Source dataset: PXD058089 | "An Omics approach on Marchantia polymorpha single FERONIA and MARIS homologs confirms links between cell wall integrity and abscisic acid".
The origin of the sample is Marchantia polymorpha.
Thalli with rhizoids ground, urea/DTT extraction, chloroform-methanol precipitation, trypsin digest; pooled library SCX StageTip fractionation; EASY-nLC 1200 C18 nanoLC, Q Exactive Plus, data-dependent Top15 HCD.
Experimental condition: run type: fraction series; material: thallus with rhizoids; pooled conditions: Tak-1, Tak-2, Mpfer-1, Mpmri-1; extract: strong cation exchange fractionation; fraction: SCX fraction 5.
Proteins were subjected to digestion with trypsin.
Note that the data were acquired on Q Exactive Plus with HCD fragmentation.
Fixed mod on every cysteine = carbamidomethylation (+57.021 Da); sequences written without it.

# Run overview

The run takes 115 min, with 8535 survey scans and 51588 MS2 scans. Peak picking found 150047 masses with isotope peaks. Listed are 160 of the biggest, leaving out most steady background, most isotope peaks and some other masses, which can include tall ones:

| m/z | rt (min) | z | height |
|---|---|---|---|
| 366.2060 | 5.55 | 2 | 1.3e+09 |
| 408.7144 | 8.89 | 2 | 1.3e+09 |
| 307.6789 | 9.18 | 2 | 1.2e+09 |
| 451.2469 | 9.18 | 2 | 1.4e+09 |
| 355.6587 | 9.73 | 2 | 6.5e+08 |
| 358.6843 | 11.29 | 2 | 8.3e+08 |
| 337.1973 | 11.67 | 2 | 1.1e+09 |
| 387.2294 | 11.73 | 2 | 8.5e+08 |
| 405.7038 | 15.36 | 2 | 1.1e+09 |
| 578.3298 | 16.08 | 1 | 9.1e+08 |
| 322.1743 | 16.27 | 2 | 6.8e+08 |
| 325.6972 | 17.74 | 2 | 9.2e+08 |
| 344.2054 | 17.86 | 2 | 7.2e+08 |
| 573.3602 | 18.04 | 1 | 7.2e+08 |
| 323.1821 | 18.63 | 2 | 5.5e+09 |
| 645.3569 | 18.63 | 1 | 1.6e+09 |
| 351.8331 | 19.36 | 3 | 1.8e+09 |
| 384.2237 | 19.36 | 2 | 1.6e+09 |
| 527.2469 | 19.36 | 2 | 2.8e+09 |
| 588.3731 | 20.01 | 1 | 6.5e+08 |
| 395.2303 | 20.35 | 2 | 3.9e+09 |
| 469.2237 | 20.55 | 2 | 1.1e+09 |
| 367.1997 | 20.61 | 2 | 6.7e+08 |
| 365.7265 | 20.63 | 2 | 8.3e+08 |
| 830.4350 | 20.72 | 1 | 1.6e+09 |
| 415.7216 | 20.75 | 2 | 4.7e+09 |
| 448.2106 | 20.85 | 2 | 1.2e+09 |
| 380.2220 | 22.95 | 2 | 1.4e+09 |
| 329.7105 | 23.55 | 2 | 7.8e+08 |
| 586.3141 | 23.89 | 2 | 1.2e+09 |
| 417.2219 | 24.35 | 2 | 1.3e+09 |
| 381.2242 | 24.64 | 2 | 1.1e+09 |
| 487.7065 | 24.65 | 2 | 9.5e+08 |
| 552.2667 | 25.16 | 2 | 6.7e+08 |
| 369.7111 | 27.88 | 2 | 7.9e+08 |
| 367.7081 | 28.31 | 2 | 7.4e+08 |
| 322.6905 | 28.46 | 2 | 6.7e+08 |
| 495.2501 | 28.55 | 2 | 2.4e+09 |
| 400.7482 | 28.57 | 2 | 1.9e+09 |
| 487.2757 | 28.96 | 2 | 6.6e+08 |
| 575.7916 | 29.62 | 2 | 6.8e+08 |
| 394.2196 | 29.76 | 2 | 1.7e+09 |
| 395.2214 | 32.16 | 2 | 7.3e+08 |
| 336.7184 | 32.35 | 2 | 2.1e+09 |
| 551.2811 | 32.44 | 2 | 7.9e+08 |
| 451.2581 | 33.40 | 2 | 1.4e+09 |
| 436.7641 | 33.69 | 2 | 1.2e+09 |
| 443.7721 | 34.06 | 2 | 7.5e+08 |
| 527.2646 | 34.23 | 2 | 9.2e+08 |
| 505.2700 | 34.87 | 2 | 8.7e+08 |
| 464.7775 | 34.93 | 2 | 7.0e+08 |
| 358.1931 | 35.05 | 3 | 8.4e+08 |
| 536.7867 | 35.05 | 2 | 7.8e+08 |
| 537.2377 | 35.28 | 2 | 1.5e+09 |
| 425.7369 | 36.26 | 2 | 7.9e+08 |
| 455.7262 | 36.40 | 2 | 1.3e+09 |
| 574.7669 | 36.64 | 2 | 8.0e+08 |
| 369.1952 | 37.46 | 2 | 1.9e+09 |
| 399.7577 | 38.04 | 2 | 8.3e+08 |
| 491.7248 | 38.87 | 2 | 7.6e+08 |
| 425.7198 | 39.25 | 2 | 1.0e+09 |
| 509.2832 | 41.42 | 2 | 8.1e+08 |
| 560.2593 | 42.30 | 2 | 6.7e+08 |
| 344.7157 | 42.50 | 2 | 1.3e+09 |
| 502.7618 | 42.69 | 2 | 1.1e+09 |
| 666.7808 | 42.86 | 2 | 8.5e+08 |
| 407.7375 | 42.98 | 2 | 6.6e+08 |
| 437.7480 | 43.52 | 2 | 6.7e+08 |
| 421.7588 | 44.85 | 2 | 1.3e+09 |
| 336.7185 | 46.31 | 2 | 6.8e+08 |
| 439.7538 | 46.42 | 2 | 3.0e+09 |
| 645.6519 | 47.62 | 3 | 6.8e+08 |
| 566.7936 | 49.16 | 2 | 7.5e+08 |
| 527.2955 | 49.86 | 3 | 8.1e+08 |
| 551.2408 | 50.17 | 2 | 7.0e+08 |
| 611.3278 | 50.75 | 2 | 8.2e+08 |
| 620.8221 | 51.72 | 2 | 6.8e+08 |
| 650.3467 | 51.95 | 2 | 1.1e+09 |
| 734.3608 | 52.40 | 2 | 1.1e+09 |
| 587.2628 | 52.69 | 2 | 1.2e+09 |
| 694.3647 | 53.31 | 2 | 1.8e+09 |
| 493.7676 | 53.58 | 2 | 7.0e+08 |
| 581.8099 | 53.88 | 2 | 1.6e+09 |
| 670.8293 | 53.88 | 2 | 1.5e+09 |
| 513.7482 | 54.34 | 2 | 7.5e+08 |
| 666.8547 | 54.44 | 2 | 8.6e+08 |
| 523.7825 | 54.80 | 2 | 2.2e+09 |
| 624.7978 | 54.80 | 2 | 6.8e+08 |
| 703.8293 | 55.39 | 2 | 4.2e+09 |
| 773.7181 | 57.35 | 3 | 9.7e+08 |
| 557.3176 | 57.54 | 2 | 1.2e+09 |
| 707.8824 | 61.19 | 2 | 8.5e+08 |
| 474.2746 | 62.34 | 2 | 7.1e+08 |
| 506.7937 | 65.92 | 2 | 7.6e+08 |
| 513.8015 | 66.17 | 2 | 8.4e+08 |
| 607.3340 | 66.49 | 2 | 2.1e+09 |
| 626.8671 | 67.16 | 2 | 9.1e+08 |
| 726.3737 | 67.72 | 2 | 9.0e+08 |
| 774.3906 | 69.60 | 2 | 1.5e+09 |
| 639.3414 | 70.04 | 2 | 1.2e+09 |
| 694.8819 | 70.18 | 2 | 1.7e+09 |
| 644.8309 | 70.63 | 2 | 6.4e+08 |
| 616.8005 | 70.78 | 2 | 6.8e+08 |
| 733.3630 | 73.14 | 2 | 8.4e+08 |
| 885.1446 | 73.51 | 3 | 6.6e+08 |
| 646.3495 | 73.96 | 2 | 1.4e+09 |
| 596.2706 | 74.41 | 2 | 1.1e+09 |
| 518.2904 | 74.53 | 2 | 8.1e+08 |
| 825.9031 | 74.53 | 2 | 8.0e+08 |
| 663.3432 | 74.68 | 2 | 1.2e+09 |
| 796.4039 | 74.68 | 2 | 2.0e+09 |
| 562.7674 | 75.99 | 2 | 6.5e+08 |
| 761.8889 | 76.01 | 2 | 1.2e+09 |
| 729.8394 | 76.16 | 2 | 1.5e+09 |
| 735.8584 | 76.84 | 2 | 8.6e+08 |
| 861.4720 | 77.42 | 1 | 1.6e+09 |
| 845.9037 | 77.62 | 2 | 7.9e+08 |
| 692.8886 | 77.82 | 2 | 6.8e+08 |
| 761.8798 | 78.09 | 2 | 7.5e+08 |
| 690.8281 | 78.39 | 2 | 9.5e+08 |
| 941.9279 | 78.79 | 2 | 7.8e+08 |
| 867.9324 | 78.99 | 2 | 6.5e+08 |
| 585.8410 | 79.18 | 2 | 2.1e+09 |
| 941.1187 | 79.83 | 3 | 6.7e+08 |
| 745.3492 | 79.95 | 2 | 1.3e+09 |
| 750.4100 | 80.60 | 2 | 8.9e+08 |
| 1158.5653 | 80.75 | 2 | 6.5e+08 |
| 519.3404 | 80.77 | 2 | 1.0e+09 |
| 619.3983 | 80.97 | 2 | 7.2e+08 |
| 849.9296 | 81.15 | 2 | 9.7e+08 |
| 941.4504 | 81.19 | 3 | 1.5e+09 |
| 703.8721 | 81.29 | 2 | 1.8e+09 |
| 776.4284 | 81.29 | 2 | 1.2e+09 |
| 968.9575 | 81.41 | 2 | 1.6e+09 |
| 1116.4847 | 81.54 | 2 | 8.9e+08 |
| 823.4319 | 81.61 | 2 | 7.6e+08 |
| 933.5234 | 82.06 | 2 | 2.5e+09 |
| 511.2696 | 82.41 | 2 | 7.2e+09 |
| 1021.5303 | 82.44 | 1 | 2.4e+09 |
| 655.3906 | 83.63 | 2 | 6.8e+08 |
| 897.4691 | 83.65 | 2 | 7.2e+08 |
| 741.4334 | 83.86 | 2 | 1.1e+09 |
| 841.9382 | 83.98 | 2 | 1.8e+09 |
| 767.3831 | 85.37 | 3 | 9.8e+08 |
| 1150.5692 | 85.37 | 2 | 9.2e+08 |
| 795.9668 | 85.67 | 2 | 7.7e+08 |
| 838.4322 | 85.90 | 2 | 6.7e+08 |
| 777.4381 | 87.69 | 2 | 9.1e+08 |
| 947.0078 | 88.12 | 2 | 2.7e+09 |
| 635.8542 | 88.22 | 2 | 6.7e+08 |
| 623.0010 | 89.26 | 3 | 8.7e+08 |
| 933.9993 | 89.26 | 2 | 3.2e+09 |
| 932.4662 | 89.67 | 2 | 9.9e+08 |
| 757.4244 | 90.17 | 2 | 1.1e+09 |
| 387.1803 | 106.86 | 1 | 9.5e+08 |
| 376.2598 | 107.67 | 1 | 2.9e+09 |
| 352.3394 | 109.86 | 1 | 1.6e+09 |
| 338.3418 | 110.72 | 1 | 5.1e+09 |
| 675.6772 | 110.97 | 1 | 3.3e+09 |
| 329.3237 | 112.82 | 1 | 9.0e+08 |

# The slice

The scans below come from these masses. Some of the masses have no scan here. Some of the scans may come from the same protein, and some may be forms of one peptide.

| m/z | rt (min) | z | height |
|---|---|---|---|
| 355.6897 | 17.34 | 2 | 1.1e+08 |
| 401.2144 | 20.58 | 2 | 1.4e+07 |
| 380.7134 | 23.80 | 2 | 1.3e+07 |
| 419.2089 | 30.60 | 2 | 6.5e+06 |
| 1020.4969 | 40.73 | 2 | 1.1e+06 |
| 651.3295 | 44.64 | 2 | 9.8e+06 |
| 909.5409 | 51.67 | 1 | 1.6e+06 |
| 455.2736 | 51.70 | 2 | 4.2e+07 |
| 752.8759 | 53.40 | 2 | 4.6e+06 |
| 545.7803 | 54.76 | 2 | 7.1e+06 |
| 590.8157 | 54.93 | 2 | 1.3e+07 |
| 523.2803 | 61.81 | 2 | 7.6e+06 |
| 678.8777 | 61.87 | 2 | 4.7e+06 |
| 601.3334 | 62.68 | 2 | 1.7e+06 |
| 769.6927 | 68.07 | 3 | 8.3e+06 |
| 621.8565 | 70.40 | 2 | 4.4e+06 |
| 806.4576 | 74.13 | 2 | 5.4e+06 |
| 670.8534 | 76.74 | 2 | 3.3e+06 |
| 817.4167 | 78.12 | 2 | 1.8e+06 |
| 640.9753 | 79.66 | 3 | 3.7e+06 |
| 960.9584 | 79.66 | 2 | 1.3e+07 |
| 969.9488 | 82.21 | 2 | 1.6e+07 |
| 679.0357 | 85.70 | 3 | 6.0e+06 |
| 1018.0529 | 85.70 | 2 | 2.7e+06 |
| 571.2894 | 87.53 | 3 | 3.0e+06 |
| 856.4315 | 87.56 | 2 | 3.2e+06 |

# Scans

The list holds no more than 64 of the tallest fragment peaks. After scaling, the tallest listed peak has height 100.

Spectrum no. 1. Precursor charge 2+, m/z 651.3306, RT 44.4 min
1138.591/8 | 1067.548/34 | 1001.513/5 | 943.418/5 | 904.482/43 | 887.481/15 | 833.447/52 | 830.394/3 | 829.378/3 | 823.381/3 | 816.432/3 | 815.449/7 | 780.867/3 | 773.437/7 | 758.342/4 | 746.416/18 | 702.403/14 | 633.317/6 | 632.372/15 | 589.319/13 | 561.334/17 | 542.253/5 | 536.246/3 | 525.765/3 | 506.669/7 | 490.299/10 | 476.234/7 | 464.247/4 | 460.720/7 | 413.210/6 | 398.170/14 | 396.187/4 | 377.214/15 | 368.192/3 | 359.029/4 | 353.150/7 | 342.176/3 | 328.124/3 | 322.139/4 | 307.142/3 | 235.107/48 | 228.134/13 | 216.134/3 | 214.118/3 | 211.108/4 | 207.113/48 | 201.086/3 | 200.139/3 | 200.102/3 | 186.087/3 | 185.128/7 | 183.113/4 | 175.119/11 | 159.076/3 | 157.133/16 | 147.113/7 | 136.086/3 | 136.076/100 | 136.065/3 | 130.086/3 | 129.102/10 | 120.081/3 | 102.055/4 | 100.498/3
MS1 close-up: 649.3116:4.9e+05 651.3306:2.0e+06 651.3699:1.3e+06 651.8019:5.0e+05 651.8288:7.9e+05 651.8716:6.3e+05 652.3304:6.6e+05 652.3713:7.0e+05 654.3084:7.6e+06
Annotated peaks:
immonium Y	136.076
internal-AI-CO	157.133
internal-AS	159.076
y1	175.119
internal-AI	185.128
internal-NA	186.087
a2	207.113
b2	235.107
internal-YAS	322.139
y3	377.214
b3	398.170
y4	490.299
y10-NH3^2	525.765
y5	561.334
y6	632.372
y7	746.416
y8	833.447
y9	904.482
y10	1067.548
y11	1138.591
Sequence: YAYASNAAITTR
Confidence: 99%
Alternative assignments: none close
From: Glycosyltransferase (AXG93_4343s1480, A0A176VUA5)

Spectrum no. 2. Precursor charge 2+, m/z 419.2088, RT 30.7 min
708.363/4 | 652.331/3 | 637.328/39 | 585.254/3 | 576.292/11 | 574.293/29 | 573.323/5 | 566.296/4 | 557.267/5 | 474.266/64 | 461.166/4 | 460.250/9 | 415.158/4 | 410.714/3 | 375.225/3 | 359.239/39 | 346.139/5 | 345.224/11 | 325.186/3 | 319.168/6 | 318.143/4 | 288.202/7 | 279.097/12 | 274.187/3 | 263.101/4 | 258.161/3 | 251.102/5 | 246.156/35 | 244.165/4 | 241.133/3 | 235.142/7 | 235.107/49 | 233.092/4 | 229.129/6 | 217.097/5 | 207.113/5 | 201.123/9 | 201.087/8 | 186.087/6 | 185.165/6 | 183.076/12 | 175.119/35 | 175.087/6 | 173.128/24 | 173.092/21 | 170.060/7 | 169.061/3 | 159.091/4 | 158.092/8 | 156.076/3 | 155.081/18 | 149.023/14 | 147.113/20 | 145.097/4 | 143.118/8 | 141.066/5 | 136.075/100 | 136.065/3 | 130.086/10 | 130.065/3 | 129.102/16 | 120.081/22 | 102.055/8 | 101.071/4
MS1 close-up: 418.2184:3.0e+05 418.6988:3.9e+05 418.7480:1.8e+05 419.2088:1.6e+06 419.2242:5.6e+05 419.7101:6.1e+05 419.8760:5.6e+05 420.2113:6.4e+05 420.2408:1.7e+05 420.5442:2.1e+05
Annotated peaks:
a1	102.055
immonium Y	136.075
y1-NH3	158.092
a2	173.092
y1	175.119
b2-H2O	183.076
b2	201.087
internal-AY-CO	207.113
y2-NH3	229.129
internal-AY	235.107
y2	246.156
internal-YD-CO	251.102
internal-YD	279.097
y5^2	319.168
b3-H2O	346.139
y3	359.239
b4-H2O	461.166
y4	474.266
y5	637.328
y6	708.363
Sequence: EAYDIAR
Confidence: 99%
Alternative assignments: none close
From: UspA domain-containing protein (Mp_5g17000, A0AAF6BJ75)

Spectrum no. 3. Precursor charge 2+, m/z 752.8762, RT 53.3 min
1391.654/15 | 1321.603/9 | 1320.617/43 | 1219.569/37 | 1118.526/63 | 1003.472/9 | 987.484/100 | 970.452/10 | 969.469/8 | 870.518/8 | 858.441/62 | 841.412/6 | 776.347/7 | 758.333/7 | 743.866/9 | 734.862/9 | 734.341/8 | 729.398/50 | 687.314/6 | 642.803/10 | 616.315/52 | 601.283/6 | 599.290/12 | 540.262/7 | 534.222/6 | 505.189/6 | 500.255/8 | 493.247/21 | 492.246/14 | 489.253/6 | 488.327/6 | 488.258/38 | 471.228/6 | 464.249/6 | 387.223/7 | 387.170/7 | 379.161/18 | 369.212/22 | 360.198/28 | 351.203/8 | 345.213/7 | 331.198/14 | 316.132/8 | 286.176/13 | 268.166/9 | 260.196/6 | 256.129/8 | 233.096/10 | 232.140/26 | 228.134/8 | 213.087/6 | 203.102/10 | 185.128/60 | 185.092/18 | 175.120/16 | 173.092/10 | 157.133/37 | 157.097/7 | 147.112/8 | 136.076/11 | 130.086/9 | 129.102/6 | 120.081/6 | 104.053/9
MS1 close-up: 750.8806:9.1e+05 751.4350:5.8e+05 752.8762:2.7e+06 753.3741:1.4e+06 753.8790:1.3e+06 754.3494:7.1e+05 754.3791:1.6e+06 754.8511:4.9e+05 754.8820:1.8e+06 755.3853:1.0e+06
Annotated peaks:
immonium M	104.053
a2	157.133
internal-AT	173.092
y1	175.120
internal-TT-H2O	185.092
b2	185.128
internal-TT	203.102
y2	232.140
internal-TM	233.096
b3-H2O	268.166
b3	286.176
y3	360.198
b4-H2O	369.212
b4	387.223
y4-NH3	471.228
y4	488.258
b5-H2O	500.255
y5-NH3	599.290
y10-H2O^2	601.283
y5	616.315
y6	729.398
precursor-H2O^2	743.866
b7-H2O	758.333
b7	776.347
y7-NH3	841.412
y7	858.441
y8-H2O	969.469
y8-NH3	970.452
y8	987.484
y9	1118.526
y10	1219.569
y11	1320.617
y12	1391.654
Sequence: IATTMEELQQQGR
Confidence: 99%
Alternative assignments: none close
From: Uncharacterized protein (AXG93_909s1070, A0A176VFA8)

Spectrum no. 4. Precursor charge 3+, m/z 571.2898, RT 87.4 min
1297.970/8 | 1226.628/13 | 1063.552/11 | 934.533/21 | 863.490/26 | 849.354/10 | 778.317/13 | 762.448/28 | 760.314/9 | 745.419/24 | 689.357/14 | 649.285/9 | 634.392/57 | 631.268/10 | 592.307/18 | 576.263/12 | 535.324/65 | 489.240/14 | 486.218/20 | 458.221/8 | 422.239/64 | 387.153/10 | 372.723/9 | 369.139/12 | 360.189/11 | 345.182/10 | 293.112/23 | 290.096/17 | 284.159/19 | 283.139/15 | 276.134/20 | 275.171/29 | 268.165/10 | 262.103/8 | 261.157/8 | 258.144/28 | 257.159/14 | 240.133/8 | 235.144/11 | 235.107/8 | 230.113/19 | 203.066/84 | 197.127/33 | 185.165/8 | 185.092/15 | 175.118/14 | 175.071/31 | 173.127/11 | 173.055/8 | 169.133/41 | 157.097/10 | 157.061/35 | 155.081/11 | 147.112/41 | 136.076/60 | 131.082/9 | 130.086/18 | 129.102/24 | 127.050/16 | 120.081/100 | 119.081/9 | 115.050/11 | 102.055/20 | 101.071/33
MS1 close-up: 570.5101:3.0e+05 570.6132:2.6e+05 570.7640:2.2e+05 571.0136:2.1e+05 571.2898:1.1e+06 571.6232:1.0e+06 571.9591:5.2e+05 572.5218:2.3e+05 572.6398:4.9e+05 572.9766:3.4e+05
Annotated peaks:
immonium Q	101.071
immonium E	102.055
immonium F	120.081
y1-H2O	129.102
y1-NH3	130.086
immonium Y	136.076
y1	147.112
internal-SP-CO	157.097
internal-PV-CO	169.133
a2	175.071
internal-SP	185.092
internal-PV	197.127
b2	203.066
internal-TQ	230.113
y2-H2O	257.159
y2-NH3	258.144
internal-LF	261.157
a3	262.103
y4^2	268.165
y2	275.171
internal-FQ	276.134
internal-SPV	284.159
b3	290.096
internal-YE	293.112
internal-PVY	360.189
b4-H2O	369.139
b4	387.153
y3	422.239
a5	458.221
b5	486.218
y4	535.324
b6-H2O	631.268
y5	634.392
b6	649.285
y6-NH3	745.419
b7-H2O	760.314
y6	762.448
b7	778.317
b8	849.354
y7	863.490
y8	934.533
y10	1226.628
Sequence: SDSPVYEATQVLFQK
Confidence: 99%
Alternative assignments: none close
From: UspA domain-containing protein (Mp_5g17000, A0AAF6BJ75)

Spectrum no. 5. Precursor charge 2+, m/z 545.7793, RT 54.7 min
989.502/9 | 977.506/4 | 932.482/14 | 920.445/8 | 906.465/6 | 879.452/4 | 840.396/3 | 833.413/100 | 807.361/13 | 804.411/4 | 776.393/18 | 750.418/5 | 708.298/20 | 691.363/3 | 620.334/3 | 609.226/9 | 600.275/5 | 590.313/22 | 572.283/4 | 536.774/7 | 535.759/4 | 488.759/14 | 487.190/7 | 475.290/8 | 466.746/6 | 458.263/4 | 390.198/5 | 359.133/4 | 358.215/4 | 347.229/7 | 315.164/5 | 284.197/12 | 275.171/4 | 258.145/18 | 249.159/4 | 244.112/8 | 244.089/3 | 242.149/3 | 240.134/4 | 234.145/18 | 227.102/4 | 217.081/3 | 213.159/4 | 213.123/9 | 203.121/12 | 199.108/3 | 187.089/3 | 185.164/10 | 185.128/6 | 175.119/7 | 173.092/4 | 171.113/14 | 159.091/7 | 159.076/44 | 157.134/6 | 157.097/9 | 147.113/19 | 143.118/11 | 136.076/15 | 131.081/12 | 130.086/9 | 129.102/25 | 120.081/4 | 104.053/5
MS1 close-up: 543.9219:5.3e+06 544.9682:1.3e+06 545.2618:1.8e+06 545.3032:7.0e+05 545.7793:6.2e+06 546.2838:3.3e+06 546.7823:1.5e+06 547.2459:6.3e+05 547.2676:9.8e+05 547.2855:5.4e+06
Annotated peaks:
y1-H2O	129.102
y1-NH3	130.086
a2	131.081
y1	147.113
internal-GV	157.097
b2	159.076
immonium W	159.091
y2	234.145
b3-H2O	240.134
internal-QI	242.149
b3	258.145
b4	315.164
y3	347.229
internal-GWD	359.133
y4-NH3	458.263
y8^2	466.746
y4	475.290
internal-GWDQ	487.190
precursor-H2O^2	536.774
y5	590.313
y6	776.393
y7	833.413
b8-NH3	840.396
y8	932.482
y9	989.502
Sequence: TGVGWDQISK
Confidence: 99%
Alternative assignments: none close
From: RmlD-like substrate binding domain-containing protein (AXG93_2584s1120, A0A176VGF6)

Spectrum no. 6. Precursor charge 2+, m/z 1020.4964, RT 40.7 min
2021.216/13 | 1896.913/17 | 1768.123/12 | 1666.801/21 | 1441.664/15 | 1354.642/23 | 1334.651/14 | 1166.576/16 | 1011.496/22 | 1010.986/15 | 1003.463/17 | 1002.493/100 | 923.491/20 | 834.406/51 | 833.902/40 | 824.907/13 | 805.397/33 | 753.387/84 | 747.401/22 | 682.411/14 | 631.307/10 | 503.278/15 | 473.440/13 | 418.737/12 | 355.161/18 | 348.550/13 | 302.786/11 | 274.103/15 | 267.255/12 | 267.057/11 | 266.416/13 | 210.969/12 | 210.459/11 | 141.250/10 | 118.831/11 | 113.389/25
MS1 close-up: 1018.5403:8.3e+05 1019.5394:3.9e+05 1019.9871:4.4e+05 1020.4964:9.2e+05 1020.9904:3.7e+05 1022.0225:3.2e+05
Annotated peaks:
b3	274.103
b4-H2O	355.161
y7	753.387
y16^2	805.397
y17-H2O^2	824.907
y17^2	833.902
y17^2+i	834.406
y9	923.491
precursor-H2O^2	1010.986
precursor-H2O^2+i	1011.496
y11	1166.576
y13	1354.642
y17	1666.801
Sequence: ADSVGPASSTENGLPATHAEK isolated at M+1
Confidence: 90%
Alternative assignments: none close
From: Uncharacterized protein (AXG93_909s1070, A0A176VFA8)

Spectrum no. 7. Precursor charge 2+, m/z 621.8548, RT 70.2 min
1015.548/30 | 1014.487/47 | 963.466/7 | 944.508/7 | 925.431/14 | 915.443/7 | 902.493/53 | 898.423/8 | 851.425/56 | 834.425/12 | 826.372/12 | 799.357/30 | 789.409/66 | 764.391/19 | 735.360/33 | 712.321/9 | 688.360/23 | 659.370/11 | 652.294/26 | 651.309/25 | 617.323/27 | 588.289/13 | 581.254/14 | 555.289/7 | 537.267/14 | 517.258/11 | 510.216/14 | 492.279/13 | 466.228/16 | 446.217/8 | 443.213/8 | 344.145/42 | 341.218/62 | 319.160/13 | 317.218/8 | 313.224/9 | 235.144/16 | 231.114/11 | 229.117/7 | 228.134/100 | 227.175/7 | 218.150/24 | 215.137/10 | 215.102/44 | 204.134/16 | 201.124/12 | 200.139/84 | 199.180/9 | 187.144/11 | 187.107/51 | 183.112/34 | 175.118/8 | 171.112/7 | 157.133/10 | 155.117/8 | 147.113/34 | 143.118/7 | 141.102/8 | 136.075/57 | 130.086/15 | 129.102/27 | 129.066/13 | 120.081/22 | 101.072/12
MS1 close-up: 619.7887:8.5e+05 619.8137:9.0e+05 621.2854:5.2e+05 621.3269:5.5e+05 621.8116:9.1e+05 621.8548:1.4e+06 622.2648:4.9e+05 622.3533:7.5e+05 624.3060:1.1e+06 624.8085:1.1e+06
Annotated peaks:
immonium Q	101.072
y1-H2O	129.102
y1-NH3	130.086
y1	147.113
a2	200.139
b2	228.134
a3	313.224
b3	341.218
y6	617.323
y7	688.360
y8	789.409
y9	902.493
Sequence: NLLLTAGGDQLK
Confidence: 99%
Alternative assignments: none close
From: Uncharacterized protein (AXG93_909s1070, A0A176VFA8)

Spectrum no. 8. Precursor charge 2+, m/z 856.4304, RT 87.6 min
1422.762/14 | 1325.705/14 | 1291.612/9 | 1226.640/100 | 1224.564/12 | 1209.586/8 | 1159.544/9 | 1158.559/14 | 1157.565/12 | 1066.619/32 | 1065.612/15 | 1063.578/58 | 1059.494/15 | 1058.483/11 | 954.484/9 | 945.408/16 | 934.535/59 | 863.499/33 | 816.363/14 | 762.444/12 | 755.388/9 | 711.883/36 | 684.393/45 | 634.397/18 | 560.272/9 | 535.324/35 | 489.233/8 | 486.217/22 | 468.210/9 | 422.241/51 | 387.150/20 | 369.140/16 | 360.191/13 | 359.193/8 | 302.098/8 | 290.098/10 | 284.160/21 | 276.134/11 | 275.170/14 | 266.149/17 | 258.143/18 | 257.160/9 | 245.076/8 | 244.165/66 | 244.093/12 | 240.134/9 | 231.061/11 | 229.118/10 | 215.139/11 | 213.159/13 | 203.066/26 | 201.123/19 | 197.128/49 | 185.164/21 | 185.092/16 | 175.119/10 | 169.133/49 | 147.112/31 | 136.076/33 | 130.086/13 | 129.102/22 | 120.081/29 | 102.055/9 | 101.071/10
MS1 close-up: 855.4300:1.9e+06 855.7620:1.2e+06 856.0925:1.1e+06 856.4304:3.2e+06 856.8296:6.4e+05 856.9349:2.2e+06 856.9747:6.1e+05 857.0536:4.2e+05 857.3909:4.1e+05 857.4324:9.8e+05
The same neutral mass as scan 4, at another charge and at about the same time. Shared peaks include that scan's y2, y3, y4, y5, y6, y7, y8 and y10.
Annotated peaks:
immonium Q	101.071
immonium E	102.055
immonium F	120.081
y1-H2O	129.102
y1-NH3	130.086
immonium Y	136.076
y1	147.112
internal-PV-CO	169.133
internal-SP	185.092
internal-VL-CO	185.164
internal-PV	197.128
b2	203.066
internal-VL	213.159
y2-H2O	257.160
y2-NH3	258.143
internal-SPV-H2O	266.149
y2	275.170
internal-FQ	276.134
internal-SPV	284.160
b3	290.098
internal-PVY	360.191
b4-H2O	369.140
b4	387.150
y3	422.241
b5-H2O	468.210
b5	486.217
internal-PVYE	489.233
y4	535.324
internal-PVYEA	560.272
y5	634.397
y12^2	711.883
y6	762.444
y7	863.499
y8	934.535
y9	1063.578
y10	1226.640
y11	1325.705
y12	1422.762
Sequence: SDSPVYEATQVLFQK
Confidence: 99%
Alternative assignments: none close
From: UspA domain-containing protein (Mp_5g17000, A0AAF6BJ75)

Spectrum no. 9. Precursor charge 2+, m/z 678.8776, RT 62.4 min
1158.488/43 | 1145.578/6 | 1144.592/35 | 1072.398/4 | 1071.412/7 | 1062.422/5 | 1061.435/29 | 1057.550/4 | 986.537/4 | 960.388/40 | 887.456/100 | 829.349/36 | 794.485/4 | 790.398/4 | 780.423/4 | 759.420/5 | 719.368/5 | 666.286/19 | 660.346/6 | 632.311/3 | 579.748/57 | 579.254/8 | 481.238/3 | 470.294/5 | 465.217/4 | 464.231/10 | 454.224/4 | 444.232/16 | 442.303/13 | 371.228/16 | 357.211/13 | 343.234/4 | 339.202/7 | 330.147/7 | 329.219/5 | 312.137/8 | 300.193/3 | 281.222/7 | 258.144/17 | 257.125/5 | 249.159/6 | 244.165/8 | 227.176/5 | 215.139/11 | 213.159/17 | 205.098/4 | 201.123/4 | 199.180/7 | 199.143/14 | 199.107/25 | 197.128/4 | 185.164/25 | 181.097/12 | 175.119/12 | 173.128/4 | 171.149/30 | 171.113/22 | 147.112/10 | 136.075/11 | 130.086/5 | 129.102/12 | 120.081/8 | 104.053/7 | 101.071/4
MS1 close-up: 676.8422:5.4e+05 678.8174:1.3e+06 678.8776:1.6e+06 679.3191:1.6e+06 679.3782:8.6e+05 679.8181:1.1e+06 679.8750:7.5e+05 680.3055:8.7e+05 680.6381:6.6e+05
Annotated peaks:
y1	175.119
a2	185.164
b2	213.159
internal-SGL	258.144
b3	300.193
a4	329.219
b4-H2O	339.202
b4	357.211
a5	442.303
y8^2	444.232
b5	470.294
y6	719.368
y7	790.398
y8	887.456
y10	1057.550
y11	1144.592
Sequence: LVSGLPATNSIER
Confidence: 99%
Alternative assignments: none close
From: Uncharacterized protein (MARPO_0030s0080, A0A2R6X8C9)
Further peaks fit a co-eluting peptide: QGALQVVAAPM(ox)VR (2+), giving b3 257.125, y6 660.346, y7 759.420, y9 986.537

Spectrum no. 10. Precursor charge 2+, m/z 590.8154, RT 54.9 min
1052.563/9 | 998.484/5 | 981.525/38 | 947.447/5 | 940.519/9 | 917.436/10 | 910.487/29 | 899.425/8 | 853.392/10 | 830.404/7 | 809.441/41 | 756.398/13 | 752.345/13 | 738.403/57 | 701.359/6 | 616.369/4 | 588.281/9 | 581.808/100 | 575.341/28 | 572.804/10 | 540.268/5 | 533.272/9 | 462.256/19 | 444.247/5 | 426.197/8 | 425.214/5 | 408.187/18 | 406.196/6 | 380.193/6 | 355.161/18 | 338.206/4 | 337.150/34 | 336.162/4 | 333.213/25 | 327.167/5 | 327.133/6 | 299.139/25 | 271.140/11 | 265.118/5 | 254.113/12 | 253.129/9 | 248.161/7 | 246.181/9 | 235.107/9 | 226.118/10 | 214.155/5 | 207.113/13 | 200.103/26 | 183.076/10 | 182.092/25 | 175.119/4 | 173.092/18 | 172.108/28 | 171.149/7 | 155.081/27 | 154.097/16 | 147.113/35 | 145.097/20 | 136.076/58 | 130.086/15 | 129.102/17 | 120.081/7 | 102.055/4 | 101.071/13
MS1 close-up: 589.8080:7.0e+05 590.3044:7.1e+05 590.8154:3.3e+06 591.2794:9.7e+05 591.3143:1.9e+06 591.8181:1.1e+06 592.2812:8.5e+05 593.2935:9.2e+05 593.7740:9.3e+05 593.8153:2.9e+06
Annotated peaks:
a1	101.071
immonium E	102.055
y1-H2O	129.102
y1-NH3	130.086
immonium Y	136.076
internal-AT-CO	145.097
y1	147.113
internal-AT-H2O	155.081
a2	172.108
internal-AT	173.092
b2-H2O	182.092
b2-NH3	183.076
b2	200.103
internal-AY-CO	207.113
internal-AY	235.107
y2	246.181
b3-H2O	253.129
b3-NH3	254.113
b3	271.140
y3	333.213
b4-NH3	355.161
internal-YLE	406.196
b5-H2O	425.214
b5-NH3	426.197
y4-H2O	444.247
y4	462.256
y5	575.341
precursor-H2O^2	581.808
b6-H2O	588.281
b7-H2O	701.359
y6	738.403
y7	809.441
b8-H2O	830.404
y8	910.487
b9-H2O	917.436
y9	981.525
y10	1052.563
Sequence: QAATAYLESVK
Confidence: 99%
Alternative assignments: none close
From: Uncharacterized protein (AXG93_909s1070, A0A176VFA8)

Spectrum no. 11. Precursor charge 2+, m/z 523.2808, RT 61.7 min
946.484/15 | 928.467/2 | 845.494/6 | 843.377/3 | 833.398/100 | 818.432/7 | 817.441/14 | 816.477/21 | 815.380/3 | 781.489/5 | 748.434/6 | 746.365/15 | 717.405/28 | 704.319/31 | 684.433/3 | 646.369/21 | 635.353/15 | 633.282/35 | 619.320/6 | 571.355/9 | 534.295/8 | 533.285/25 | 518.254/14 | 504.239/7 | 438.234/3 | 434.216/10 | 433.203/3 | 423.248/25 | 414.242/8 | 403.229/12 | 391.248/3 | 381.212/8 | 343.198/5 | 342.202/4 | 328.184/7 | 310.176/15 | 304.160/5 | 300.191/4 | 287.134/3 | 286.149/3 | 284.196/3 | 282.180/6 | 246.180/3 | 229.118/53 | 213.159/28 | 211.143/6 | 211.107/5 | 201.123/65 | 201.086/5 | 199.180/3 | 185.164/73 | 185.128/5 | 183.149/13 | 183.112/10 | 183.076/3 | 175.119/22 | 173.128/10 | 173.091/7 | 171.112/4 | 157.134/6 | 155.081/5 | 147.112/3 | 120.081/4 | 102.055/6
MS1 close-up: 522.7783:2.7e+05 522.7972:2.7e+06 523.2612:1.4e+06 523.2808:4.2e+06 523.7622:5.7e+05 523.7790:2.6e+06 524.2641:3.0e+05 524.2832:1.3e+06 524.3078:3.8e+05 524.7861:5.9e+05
Annotated peaks:
immonium E	102.055
y1	175.119
a2	185.164
b2	213.159
b3-H2O	282.180
y2-H2O	286.149
y2-NH3	287.134
b3	300.191
y2	304.160
y3	403.229
y4	518.254
y5	633.282
y6	746.365
y7-H2O	815.380
y7	833.398
y8-H2O	928.467
y8	946.484
Sequence: VLSLDDVER
Confidence: 99%
Alternative assignments: none close
From: CID domain-containing protein (AXG93_509s1030, A0A176WAM3)
Further peaks fit a co-eluting peptide: EVVAIVMQR (2+), giving b2 229.118, b3 328.184, y3 434.216, y4 533.285, y5 646.369, y6 717.405, y7 816.477

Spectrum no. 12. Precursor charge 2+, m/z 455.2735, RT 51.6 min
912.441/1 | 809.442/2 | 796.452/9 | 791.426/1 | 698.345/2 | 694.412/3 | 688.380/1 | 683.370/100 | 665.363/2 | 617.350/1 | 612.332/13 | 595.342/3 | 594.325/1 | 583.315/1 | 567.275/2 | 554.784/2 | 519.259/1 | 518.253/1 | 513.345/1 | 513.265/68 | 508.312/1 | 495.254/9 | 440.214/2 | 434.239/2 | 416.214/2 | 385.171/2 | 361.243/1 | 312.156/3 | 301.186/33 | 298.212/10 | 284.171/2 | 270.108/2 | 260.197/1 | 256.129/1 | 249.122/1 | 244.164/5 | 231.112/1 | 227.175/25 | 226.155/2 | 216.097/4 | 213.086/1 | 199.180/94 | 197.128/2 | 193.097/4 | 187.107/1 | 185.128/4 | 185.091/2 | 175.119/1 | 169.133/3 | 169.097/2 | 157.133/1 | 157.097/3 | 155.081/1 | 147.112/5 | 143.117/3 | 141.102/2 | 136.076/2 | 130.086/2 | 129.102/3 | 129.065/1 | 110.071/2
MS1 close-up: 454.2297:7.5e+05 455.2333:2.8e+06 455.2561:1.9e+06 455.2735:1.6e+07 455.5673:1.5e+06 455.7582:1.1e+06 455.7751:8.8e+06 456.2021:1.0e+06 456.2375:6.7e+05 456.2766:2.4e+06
Annotated peaks:
y1-H2O	129.102
y1-NH3	130.086
y1	147.112
internal-GP	155.081
internal-IA-CO	157.133
internal-VP-CO	169.133
internal-IA	185.128
internal-VP	197.128
a2	199.180
internal-PD	213.086
y2-H2O	226.155
b2	227.175
y2	244.164
internal-PDG	270.108
b3	298.212
y3	301.186
internal-VPD	312.156
y4	416.214
y5-H2O	495.254
y5	513.265
y6-H2O	594.325
y6	612.332
y7-H2O	665.363
y7	683.370
y8	796.452
Sequence: LIAVPDGPK
Confidence: 99%
Alternative assignments: none close
From: Glycosyltransferase (AXG93_4343s1480, A0A176VUA5)
Further peaks fit a co-eluting peptide: SPAPVDVDDALHK (3+), giving b2 185.091, b3 256.129, y2 284.171, b6 567.275, y5 583.315, y6 698.345, y8 912.441

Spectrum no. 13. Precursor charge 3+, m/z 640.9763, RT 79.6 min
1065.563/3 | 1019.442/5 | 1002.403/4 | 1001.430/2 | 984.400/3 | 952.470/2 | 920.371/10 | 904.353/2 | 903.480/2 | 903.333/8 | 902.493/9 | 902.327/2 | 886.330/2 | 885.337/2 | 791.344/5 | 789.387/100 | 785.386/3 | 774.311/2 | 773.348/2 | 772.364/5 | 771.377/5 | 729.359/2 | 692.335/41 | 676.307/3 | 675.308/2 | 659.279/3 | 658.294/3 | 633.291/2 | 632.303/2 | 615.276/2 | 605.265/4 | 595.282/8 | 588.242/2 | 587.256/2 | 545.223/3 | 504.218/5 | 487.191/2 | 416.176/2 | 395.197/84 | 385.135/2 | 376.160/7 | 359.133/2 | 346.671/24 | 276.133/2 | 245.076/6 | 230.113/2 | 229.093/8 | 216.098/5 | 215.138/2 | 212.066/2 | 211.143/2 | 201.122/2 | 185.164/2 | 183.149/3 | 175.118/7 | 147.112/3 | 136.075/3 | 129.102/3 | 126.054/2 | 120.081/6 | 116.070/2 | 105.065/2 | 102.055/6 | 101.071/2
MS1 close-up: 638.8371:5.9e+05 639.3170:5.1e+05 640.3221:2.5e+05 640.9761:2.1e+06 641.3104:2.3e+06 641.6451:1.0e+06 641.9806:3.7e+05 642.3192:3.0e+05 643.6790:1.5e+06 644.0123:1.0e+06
Annotated peaks:
immonium Q	101.071
immonium E	102.055
immonium F	120.081
y1	175.118
internal-LP-CO	183.149
internal-LP	211.143
b2-NH3	212.066
b2	229.093
internal-QT	230.113
internal-DE	245.076
internal-FQ	276.133
y6^2	346.671
b3-NH3	359.133
b3	376.160
y7^2	395.197
internal-QTAD	416.176
b4-NH3	487.191
b4	504.218
b5-H2O	587.256
b5-NH3	588.242
y5	595.282
b5	605.265
internal-PPGFSE	615.276
b6-H2O	658.294
b6-NH3	659.279
y6-NH3	675.308
b6	676.307
y6	692.335
y7-H2O	771.377
y7-NH3	772.364
b7-NH3	774.311
y7	789.387
b8	920.371
b9-H2O	1001.430
b9	1019.442
Sequence: NNFQTADEVLPPGFSER
Confidence: 99%
Alternative assignments: none close
From: Glycosyltransferase (AXG93_4343s1480, A0A176VUA5)

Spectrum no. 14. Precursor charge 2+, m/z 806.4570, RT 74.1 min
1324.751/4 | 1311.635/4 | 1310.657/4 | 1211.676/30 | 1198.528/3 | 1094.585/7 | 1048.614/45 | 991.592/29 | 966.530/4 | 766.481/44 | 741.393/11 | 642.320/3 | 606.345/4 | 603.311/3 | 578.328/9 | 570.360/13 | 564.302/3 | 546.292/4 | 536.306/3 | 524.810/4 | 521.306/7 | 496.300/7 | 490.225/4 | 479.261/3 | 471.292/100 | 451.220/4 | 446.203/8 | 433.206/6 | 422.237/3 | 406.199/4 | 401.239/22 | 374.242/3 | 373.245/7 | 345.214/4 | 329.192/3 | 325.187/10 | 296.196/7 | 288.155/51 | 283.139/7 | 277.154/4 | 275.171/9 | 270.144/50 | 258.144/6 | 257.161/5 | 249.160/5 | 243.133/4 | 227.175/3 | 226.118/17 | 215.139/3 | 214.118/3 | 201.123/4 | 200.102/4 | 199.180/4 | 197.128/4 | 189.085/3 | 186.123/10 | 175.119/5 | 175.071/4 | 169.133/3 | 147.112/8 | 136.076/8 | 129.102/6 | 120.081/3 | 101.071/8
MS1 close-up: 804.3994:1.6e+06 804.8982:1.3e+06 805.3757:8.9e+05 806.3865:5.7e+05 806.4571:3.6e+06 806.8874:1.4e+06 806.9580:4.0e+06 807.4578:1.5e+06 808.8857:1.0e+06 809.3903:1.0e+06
Annotated peaks:
immonium Q	101.071
y1-H2O	129.102
immonium Y	136.076
y1	147.112
internal-PV-CO	169.133
b2	175.071
internal-PV	197.128
internal-II-CO	199.180
internal-SI	201.123
internal-PQ	226.118
internal-II	227.175
internal-IY-CO	249.160
y2-H2O	257.161
y2-NH3	258.144
b3-H2O	270.144
y2	275.171
internal-IY	277.154
internal-GPQ	283.139
b3	288.155
internal-PVV	296.196
internal-QPV	325.187
a4	373.245
y3	374.242
b4	401.239
internal-PQPV	422.237
internal-YGPQ	446.203
y4	471.292
y9^2	496.300
internal-PQPVV	521.306
y10^2	524.810
a5	536.306
b5-H2O	546.292
b5	564.302
y5	570.360
b6-H2O	603.311
y11^2	606.345
y7	766.481
y9	991.592
y10	1048.614
y11	1211.676
y12	1324.751
Sequence: SSIIYGPQPVVPVQK
Confidence: 99%
Alternative assignments: none close
From: RmlD-like substrate binding domain-containing protein (AXG93_2584s1120, A0A176VGF6)

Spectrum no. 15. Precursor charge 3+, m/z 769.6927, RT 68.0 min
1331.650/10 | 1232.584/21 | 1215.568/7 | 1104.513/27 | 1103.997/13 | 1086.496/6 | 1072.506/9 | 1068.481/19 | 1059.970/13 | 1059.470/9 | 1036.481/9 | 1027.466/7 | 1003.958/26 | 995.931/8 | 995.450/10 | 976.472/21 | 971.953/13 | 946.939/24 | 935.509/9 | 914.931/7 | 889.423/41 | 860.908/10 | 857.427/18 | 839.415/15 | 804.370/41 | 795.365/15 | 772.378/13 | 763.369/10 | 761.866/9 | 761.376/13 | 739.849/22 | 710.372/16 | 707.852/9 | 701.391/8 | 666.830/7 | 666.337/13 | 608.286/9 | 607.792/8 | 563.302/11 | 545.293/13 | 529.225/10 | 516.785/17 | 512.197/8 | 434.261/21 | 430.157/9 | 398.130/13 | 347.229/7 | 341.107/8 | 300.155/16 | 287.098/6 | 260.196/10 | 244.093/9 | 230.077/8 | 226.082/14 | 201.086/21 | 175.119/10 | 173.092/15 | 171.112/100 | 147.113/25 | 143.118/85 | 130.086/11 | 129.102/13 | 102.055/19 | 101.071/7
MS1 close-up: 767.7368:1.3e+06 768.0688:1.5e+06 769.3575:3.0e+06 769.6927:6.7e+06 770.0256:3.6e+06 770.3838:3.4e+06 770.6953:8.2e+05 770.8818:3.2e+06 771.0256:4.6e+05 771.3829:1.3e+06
Annotated peaks:
immonium Q	101.071
immonium E	102.055
y1-H2O	129.102
y1-NH3	130.086
a2	143.118
y1	147.113
b2	171.112
internal-AE-CO	173.092
internal-AE	201.086
internal-EN-H2O	226.082
internal-ND	230.077
internal-EN	244.093
y2	260.196
internal-NDG	287.098
b3	300.155
y3	347.229
internal-AEND	430.157
y4	434.261
b5-NH3	512.197
b5	529.225
y5-H2O	545.293
y5	563.302
y10-H2O^2	607.792
y10-NH3^2	608.286
y11^2	666.337
y12-CH4SO^2	707.852
y6	710.372
y12^2	739.849
y13-H2O^2	795.365
y13^2	804.370
y7	839.415
y15-CH4SO^2	857.427
y14^2	860.908
y15^2	889.423
y16^2	946.939
y17-CH4SO^2	971.953
y8	976.472
y17-NH3^2	995.450
y17^2	1003.958
y18-CH4SO^2	1036.481
y18-H2O^2	1059.470
y18-NH3^2	1059.970
y18^2	1068.481
y19^2	1103.997
y10-NH3	1215.568
y10	1232.584
y11	1331.650
Sequence: VAENDGLEM(ox)VQQHEFESSIK isolated at M+1
Confidence: 99%
Alternative assignments: none close
From: Glycosyltransferase (AXG93_4343s1480, A0A176VUA5)

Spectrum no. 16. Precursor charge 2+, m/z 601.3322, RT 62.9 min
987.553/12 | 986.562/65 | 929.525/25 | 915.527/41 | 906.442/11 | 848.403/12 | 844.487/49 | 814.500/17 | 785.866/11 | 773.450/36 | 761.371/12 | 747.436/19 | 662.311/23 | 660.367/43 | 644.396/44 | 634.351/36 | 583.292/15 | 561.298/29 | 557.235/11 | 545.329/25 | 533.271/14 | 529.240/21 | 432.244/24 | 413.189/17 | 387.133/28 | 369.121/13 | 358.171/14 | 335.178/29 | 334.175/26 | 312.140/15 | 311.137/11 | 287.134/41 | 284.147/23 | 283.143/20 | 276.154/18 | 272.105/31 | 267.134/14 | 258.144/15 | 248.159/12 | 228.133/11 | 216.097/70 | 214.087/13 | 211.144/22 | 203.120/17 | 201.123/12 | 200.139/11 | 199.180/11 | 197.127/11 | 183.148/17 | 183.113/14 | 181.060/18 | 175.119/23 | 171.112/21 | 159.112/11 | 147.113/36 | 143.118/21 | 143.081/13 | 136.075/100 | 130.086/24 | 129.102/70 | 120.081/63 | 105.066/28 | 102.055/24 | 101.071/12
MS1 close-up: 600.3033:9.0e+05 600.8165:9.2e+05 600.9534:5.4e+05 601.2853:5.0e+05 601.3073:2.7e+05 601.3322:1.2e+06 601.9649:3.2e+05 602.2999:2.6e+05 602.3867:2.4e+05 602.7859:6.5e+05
Annotated peaks:
immonium Q	101.071
immonium E	102.055
y1	175.119
b2	216.097
b3	287.134
b4	358.171
y5	561.298
y6	660.367
y7	773.450
y8	844.487
y9	915.527
y10	986.562
Sequence: SQAAALVAEVSR
Confidence: 99%
Alternative assignments: none close
From: Uncharacterized protein (AXG93_909s1070, A0A176VFA8)

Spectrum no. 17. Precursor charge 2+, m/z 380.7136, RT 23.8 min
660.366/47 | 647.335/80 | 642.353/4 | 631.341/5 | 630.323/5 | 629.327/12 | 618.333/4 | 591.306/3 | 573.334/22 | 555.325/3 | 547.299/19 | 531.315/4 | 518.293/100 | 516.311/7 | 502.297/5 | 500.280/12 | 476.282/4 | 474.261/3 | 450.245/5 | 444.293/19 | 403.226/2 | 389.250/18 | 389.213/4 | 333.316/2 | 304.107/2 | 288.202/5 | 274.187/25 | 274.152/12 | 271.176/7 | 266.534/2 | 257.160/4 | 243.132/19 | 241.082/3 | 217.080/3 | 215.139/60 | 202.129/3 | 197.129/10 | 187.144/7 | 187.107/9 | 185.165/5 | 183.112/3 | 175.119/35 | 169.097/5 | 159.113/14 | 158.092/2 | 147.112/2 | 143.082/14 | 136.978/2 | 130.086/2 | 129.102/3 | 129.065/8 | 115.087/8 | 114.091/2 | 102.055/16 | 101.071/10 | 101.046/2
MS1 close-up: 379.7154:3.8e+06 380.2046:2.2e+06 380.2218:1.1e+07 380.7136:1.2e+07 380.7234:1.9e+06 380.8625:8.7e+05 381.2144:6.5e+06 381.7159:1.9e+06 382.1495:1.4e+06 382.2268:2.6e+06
Annotated peaks:
immonium E	102.055
y1-H2O	129.102
y1-NH3	130.086
y1	147.112
a2	215.139
b2	243.132
y4	389.250
y5-H2O	500.280
y5	518.293
y6-H2O	629.327
y6	647.335
Sequence: LEEGGKK
Confidence: 60%
Alternative assignments: none close
From: FYR N-terminal domain-containing protein (AXG93_4368s2030, A0A176VZC9), if the peptide is right

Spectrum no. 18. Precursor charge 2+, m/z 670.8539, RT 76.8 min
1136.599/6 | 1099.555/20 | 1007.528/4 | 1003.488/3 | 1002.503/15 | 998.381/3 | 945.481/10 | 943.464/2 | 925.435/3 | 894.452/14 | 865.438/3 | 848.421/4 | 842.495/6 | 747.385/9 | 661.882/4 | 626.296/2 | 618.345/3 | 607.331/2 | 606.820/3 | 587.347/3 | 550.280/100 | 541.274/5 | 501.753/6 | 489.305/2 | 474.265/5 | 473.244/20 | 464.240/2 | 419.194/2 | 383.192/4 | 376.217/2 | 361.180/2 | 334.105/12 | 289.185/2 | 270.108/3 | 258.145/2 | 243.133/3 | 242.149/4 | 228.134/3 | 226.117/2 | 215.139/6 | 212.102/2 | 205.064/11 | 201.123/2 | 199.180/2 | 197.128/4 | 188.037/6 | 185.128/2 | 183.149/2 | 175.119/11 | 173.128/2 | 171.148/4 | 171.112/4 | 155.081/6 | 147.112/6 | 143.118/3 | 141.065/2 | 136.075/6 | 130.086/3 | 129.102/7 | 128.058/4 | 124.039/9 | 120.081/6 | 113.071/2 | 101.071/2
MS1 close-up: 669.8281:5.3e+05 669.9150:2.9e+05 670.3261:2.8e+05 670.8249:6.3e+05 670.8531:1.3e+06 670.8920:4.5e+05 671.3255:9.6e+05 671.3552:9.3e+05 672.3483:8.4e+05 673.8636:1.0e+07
Annotated peaks:
a2	101.071
internal-GL-CO	143.118
internal-PG	155.081
internal-GL	171.112
y1	175.119
internal-LA	185.128
b3	242.149
y3	361.180
y8-H2O^2	464.240
y8^2	473.244
y4	474.265
y9^2	501.753
y10-H2O^2	541.274
y10^2	550.280
y5	587.347
y11^2	606.820
internal-PGPTCI	626.296
y6	747.385
y7	848.421
y8	945.481
y9	1002.503
y10	1099.555
Sequence: AGLPGPTCILADR
Confidence: 99%
Alternative assignments: none close
From: Glycosyltransferase (AXG93_4343s1480, A0A176VUA5)

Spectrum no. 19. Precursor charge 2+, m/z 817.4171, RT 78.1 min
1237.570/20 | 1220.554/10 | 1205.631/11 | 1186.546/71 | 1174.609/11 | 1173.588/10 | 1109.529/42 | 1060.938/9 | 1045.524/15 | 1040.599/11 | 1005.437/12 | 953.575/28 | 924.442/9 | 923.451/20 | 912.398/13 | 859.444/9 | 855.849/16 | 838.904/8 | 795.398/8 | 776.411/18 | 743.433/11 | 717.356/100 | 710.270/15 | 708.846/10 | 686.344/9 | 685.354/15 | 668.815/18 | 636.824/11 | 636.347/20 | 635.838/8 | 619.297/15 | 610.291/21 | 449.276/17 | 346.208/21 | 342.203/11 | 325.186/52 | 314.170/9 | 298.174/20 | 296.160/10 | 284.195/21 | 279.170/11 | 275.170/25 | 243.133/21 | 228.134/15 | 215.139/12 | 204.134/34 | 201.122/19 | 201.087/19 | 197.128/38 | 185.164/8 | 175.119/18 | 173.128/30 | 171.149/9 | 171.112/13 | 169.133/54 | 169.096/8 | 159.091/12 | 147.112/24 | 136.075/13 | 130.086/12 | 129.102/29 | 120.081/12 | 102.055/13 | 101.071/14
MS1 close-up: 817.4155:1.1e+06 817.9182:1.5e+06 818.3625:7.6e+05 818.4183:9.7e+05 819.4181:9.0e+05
Annotated peaks:
immonium Q	101.071
y1-H2O	129.102
y1-NH3	130.086
y1	147.112
immonium W	159.091
a2	173.128
b2	201.122
y2	204.134
y3	275.170
b3	298.174
internal-PVQ	325.186
y4	346.208
y11-H2O^2	610.291
y11^2	619.297
y13-CH4SO^2	685.354
y13-NH3^2	708.846
y13^2	717.356
y8	776.411
y9-CH4SO	859.444
y9	923.451
y10-CH4SO	1045.524
y10	1109.529
y11-CH4SO	1173.588
y11-NH3	1220.554
y11	1237.570
Sequence: SLPVQWM(ox)DTTLAAGK
Confidence: 99%
Alternative assignments: none close
From: RmlD-like substrate binding domain-containing protein (AXG93_2584s1120, A0A176VGF6)

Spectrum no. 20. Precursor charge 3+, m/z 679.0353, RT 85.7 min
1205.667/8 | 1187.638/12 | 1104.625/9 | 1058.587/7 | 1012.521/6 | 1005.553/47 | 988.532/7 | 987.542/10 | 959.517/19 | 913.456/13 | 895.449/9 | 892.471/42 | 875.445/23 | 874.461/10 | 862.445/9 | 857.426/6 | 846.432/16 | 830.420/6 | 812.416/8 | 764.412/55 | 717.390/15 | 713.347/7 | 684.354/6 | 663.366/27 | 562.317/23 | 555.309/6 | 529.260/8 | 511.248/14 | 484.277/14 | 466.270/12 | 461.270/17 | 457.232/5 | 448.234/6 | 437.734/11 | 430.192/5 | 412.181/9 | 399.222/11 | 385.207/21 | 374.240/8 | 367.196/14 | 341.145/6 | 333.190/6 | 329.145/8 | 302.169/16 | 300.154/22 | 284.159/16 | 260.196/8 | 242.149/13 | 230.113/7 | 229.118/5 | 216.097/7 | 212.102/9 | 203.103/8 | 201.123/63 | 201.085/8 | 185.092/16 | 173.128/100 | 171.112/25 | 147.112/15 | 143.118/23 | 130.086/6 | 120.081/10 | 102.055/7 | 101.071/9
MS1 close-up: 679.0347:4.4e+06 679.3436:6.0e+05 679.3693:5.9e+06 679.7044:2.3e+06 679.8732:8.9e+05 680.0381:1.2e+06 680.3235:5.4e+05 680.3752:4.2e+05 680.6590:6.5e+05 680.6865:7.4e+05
Annotated peaks:
immonium Q	101.071
immonium E	102.055
y1-NH3	130.086
internal-VA-CO	143.118
y1	147.112
internal-VA	171.112
a2	173.128
internal-TT-H2O	185.092
internal-AE	201.085
b2	201.123
internal-TT	203.103
internal-QT-H2O	212.102
internal-QT	230.113
internal-LQ	242.149
y2	260.196
b3-H2O	284.159
internal-VAE	300.154
b3	302.169
internal-AEQ	329.145
y3	374.240
b4-H2O	385.207
internal-AEQT	430.192
y8-H2O^2	437.734
y4	461.270
b5-H2O	484.277
b6-H2O	555.309
y5	562.317
y6	663.366
b7-H2O	684.354
y7	764.412
b8-H2O	812.416
b8	830.420
y8-H2O	874.461
y8-NH3	875.445
y8	892.471
b9-H2O	913.456
y9-H2O	987.542
y9-NH3	988.532
y9	1005.553
b10-H2O	1012.521
y10	1104.625
y11	1205.667
Sequence: SLTTVAEQTVLQTTTSNLK
Confidence: 99%
Alternative assignments: none close
From: Uncharacterized protein (MARPO_0030s0080, A0A2R6X8C9)

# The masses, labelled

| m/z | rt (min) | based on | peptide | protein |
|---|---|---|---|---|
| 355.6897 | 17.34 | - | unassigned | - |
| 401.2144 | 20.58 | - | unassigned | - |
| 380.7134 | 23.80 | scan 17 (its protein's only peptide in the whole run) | LEEGGKK (uncertain) | FYR N-terminal domain-containing protein (A0A176VZC9), if the peptide is right (rests on one peptide) |
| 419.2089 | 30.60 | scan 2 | EAYDIAR | UspA domain-containing protein (A0AAF6BJ75) |
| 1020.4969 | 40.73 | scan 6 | ADSVGPASSTENGLPATHAEK isolated at M+1 | Uncharacterized protein (A0A176VFA8) |
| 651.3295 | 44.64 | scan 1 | YAYASNAAITTR | Glycosyltransferase (A0A176VUA5) |
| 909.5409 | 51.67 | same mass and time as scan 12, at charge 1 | LIAVPDGPK | Glycosyltransferase (A0A176VUA5) |
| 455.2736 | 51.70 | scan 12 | LIAVPDGPK | Glycosyltransferase (A0A176VUA5) |
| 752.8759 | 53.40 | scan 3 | IATTMEELQQQGR | Uncharacterized protein (A0A176VFA8) |
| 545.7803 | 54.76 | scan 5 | TGVGWDQISK | RmlD-like substrate binding domain-containing protein (A0A176VGF6) |
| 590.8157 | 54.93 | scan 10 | QAATAYLESVK | Uncharacterized protein (A0A176VFA8) |
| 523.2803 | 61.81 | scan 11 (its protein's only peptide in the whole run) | VLSLDDVER | CID domain-containing protein (A0A176WAM3) (rests on one peptide) |
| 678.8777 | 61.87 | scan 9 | LVSGLPATNSIER | Uncharacterized protein (A0A2R6X8C9) |
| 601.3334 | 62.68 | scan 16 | SQAAALVAEVSR | Uncharacterized protein (A0A176VFA8) |
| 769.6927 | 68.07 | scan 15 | VAENDGLEM(ox)VQQHEFESSIK isolated at M+1 | Glycosyltransferase (A0A176VUA5) |
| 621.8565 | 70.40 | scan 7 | NLLLTAGGDQLK | Uncharacterized protein (A0A176VFA8) |
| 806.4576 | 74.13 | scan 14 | SSIIYGPQPVVPVQK | RmlD-like substrate binding domain-containing protein (A0A176VGF6) |
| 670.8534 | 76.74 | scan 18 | AGLPGPTCILADR | Glycosyltransferase (A0A176VUA5) |
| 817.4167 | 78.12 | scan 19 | SLPVQWM(ox)DTTLAAGK | RmlD-like substrate binding domain-containing protein (A0A176VGF6) |
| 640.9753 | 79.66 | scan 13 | NNFQTADEVLPPGFSER | Glycosyltransferase (A0A176VUA5) |
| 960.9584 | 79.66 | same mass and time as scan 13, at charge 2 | NNFQTADEVLPPGFSER | Glycosyltransferase (A0A176VUA5) |
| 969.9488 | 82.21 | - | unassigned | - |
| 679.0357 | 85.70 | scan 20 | SLTTVAEQTVLQTTTSNLK | Uncharacterized protein (A0A2R6X8C9) |
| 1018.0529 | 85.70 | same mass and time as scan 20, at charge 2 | SLTTVAEQTVLQTTTSNLK | Uncharacterized protein (A0A2R6X8C9) |
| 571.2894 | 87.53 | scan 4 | SDSPVYEATQVLFQK | UspA domain-containing protein (A0AAF6BJ75) |
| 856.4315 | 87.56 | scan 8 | SDSPVYEATQVLFQK | UspA domain-containing protein (A0AAF6BJ75) |

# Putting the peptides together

- Scans 1, 12, 13, 15 and 18: 5 peptides of Glycosyltransferase (AXG93_4343s1480, A0A176VUA5). These scans cover residues 110-122, 160-171, 183-191, 352-368 and 439-458 of its 508 residues.
- Scans 2, 4 and 8: 2 peptides of UspA domain-containing protein (Mp_5g17000, A0AAF6BJ75). These scans cover residues 82-96 and 100-106 of its 188 residues.
- Scans 3, 6, 7, 10 and 16: 5 peptides of Uncharacterized protein (AXG93_909s1070, A0A176VFA8). These scans cover residues 28-38, 110-121, 393-413, 648-660 and 1165-1176 of its 1216 residues.
- Scans 5, 14 and 19: 3 peptides of RmlD-like substrate binding domain-containing protein (AXG93_2584s1120, A0A176VGF6). These scans cover residues 63-72 and 194-223 of its 341 residues.
- Scans 9 and 20: 2 peptides of Uncharacterized protein (MARPO_0030s0080, A0A2R6X8C9). These scans cover residues 114-126 and 201-219 of its 224 residues.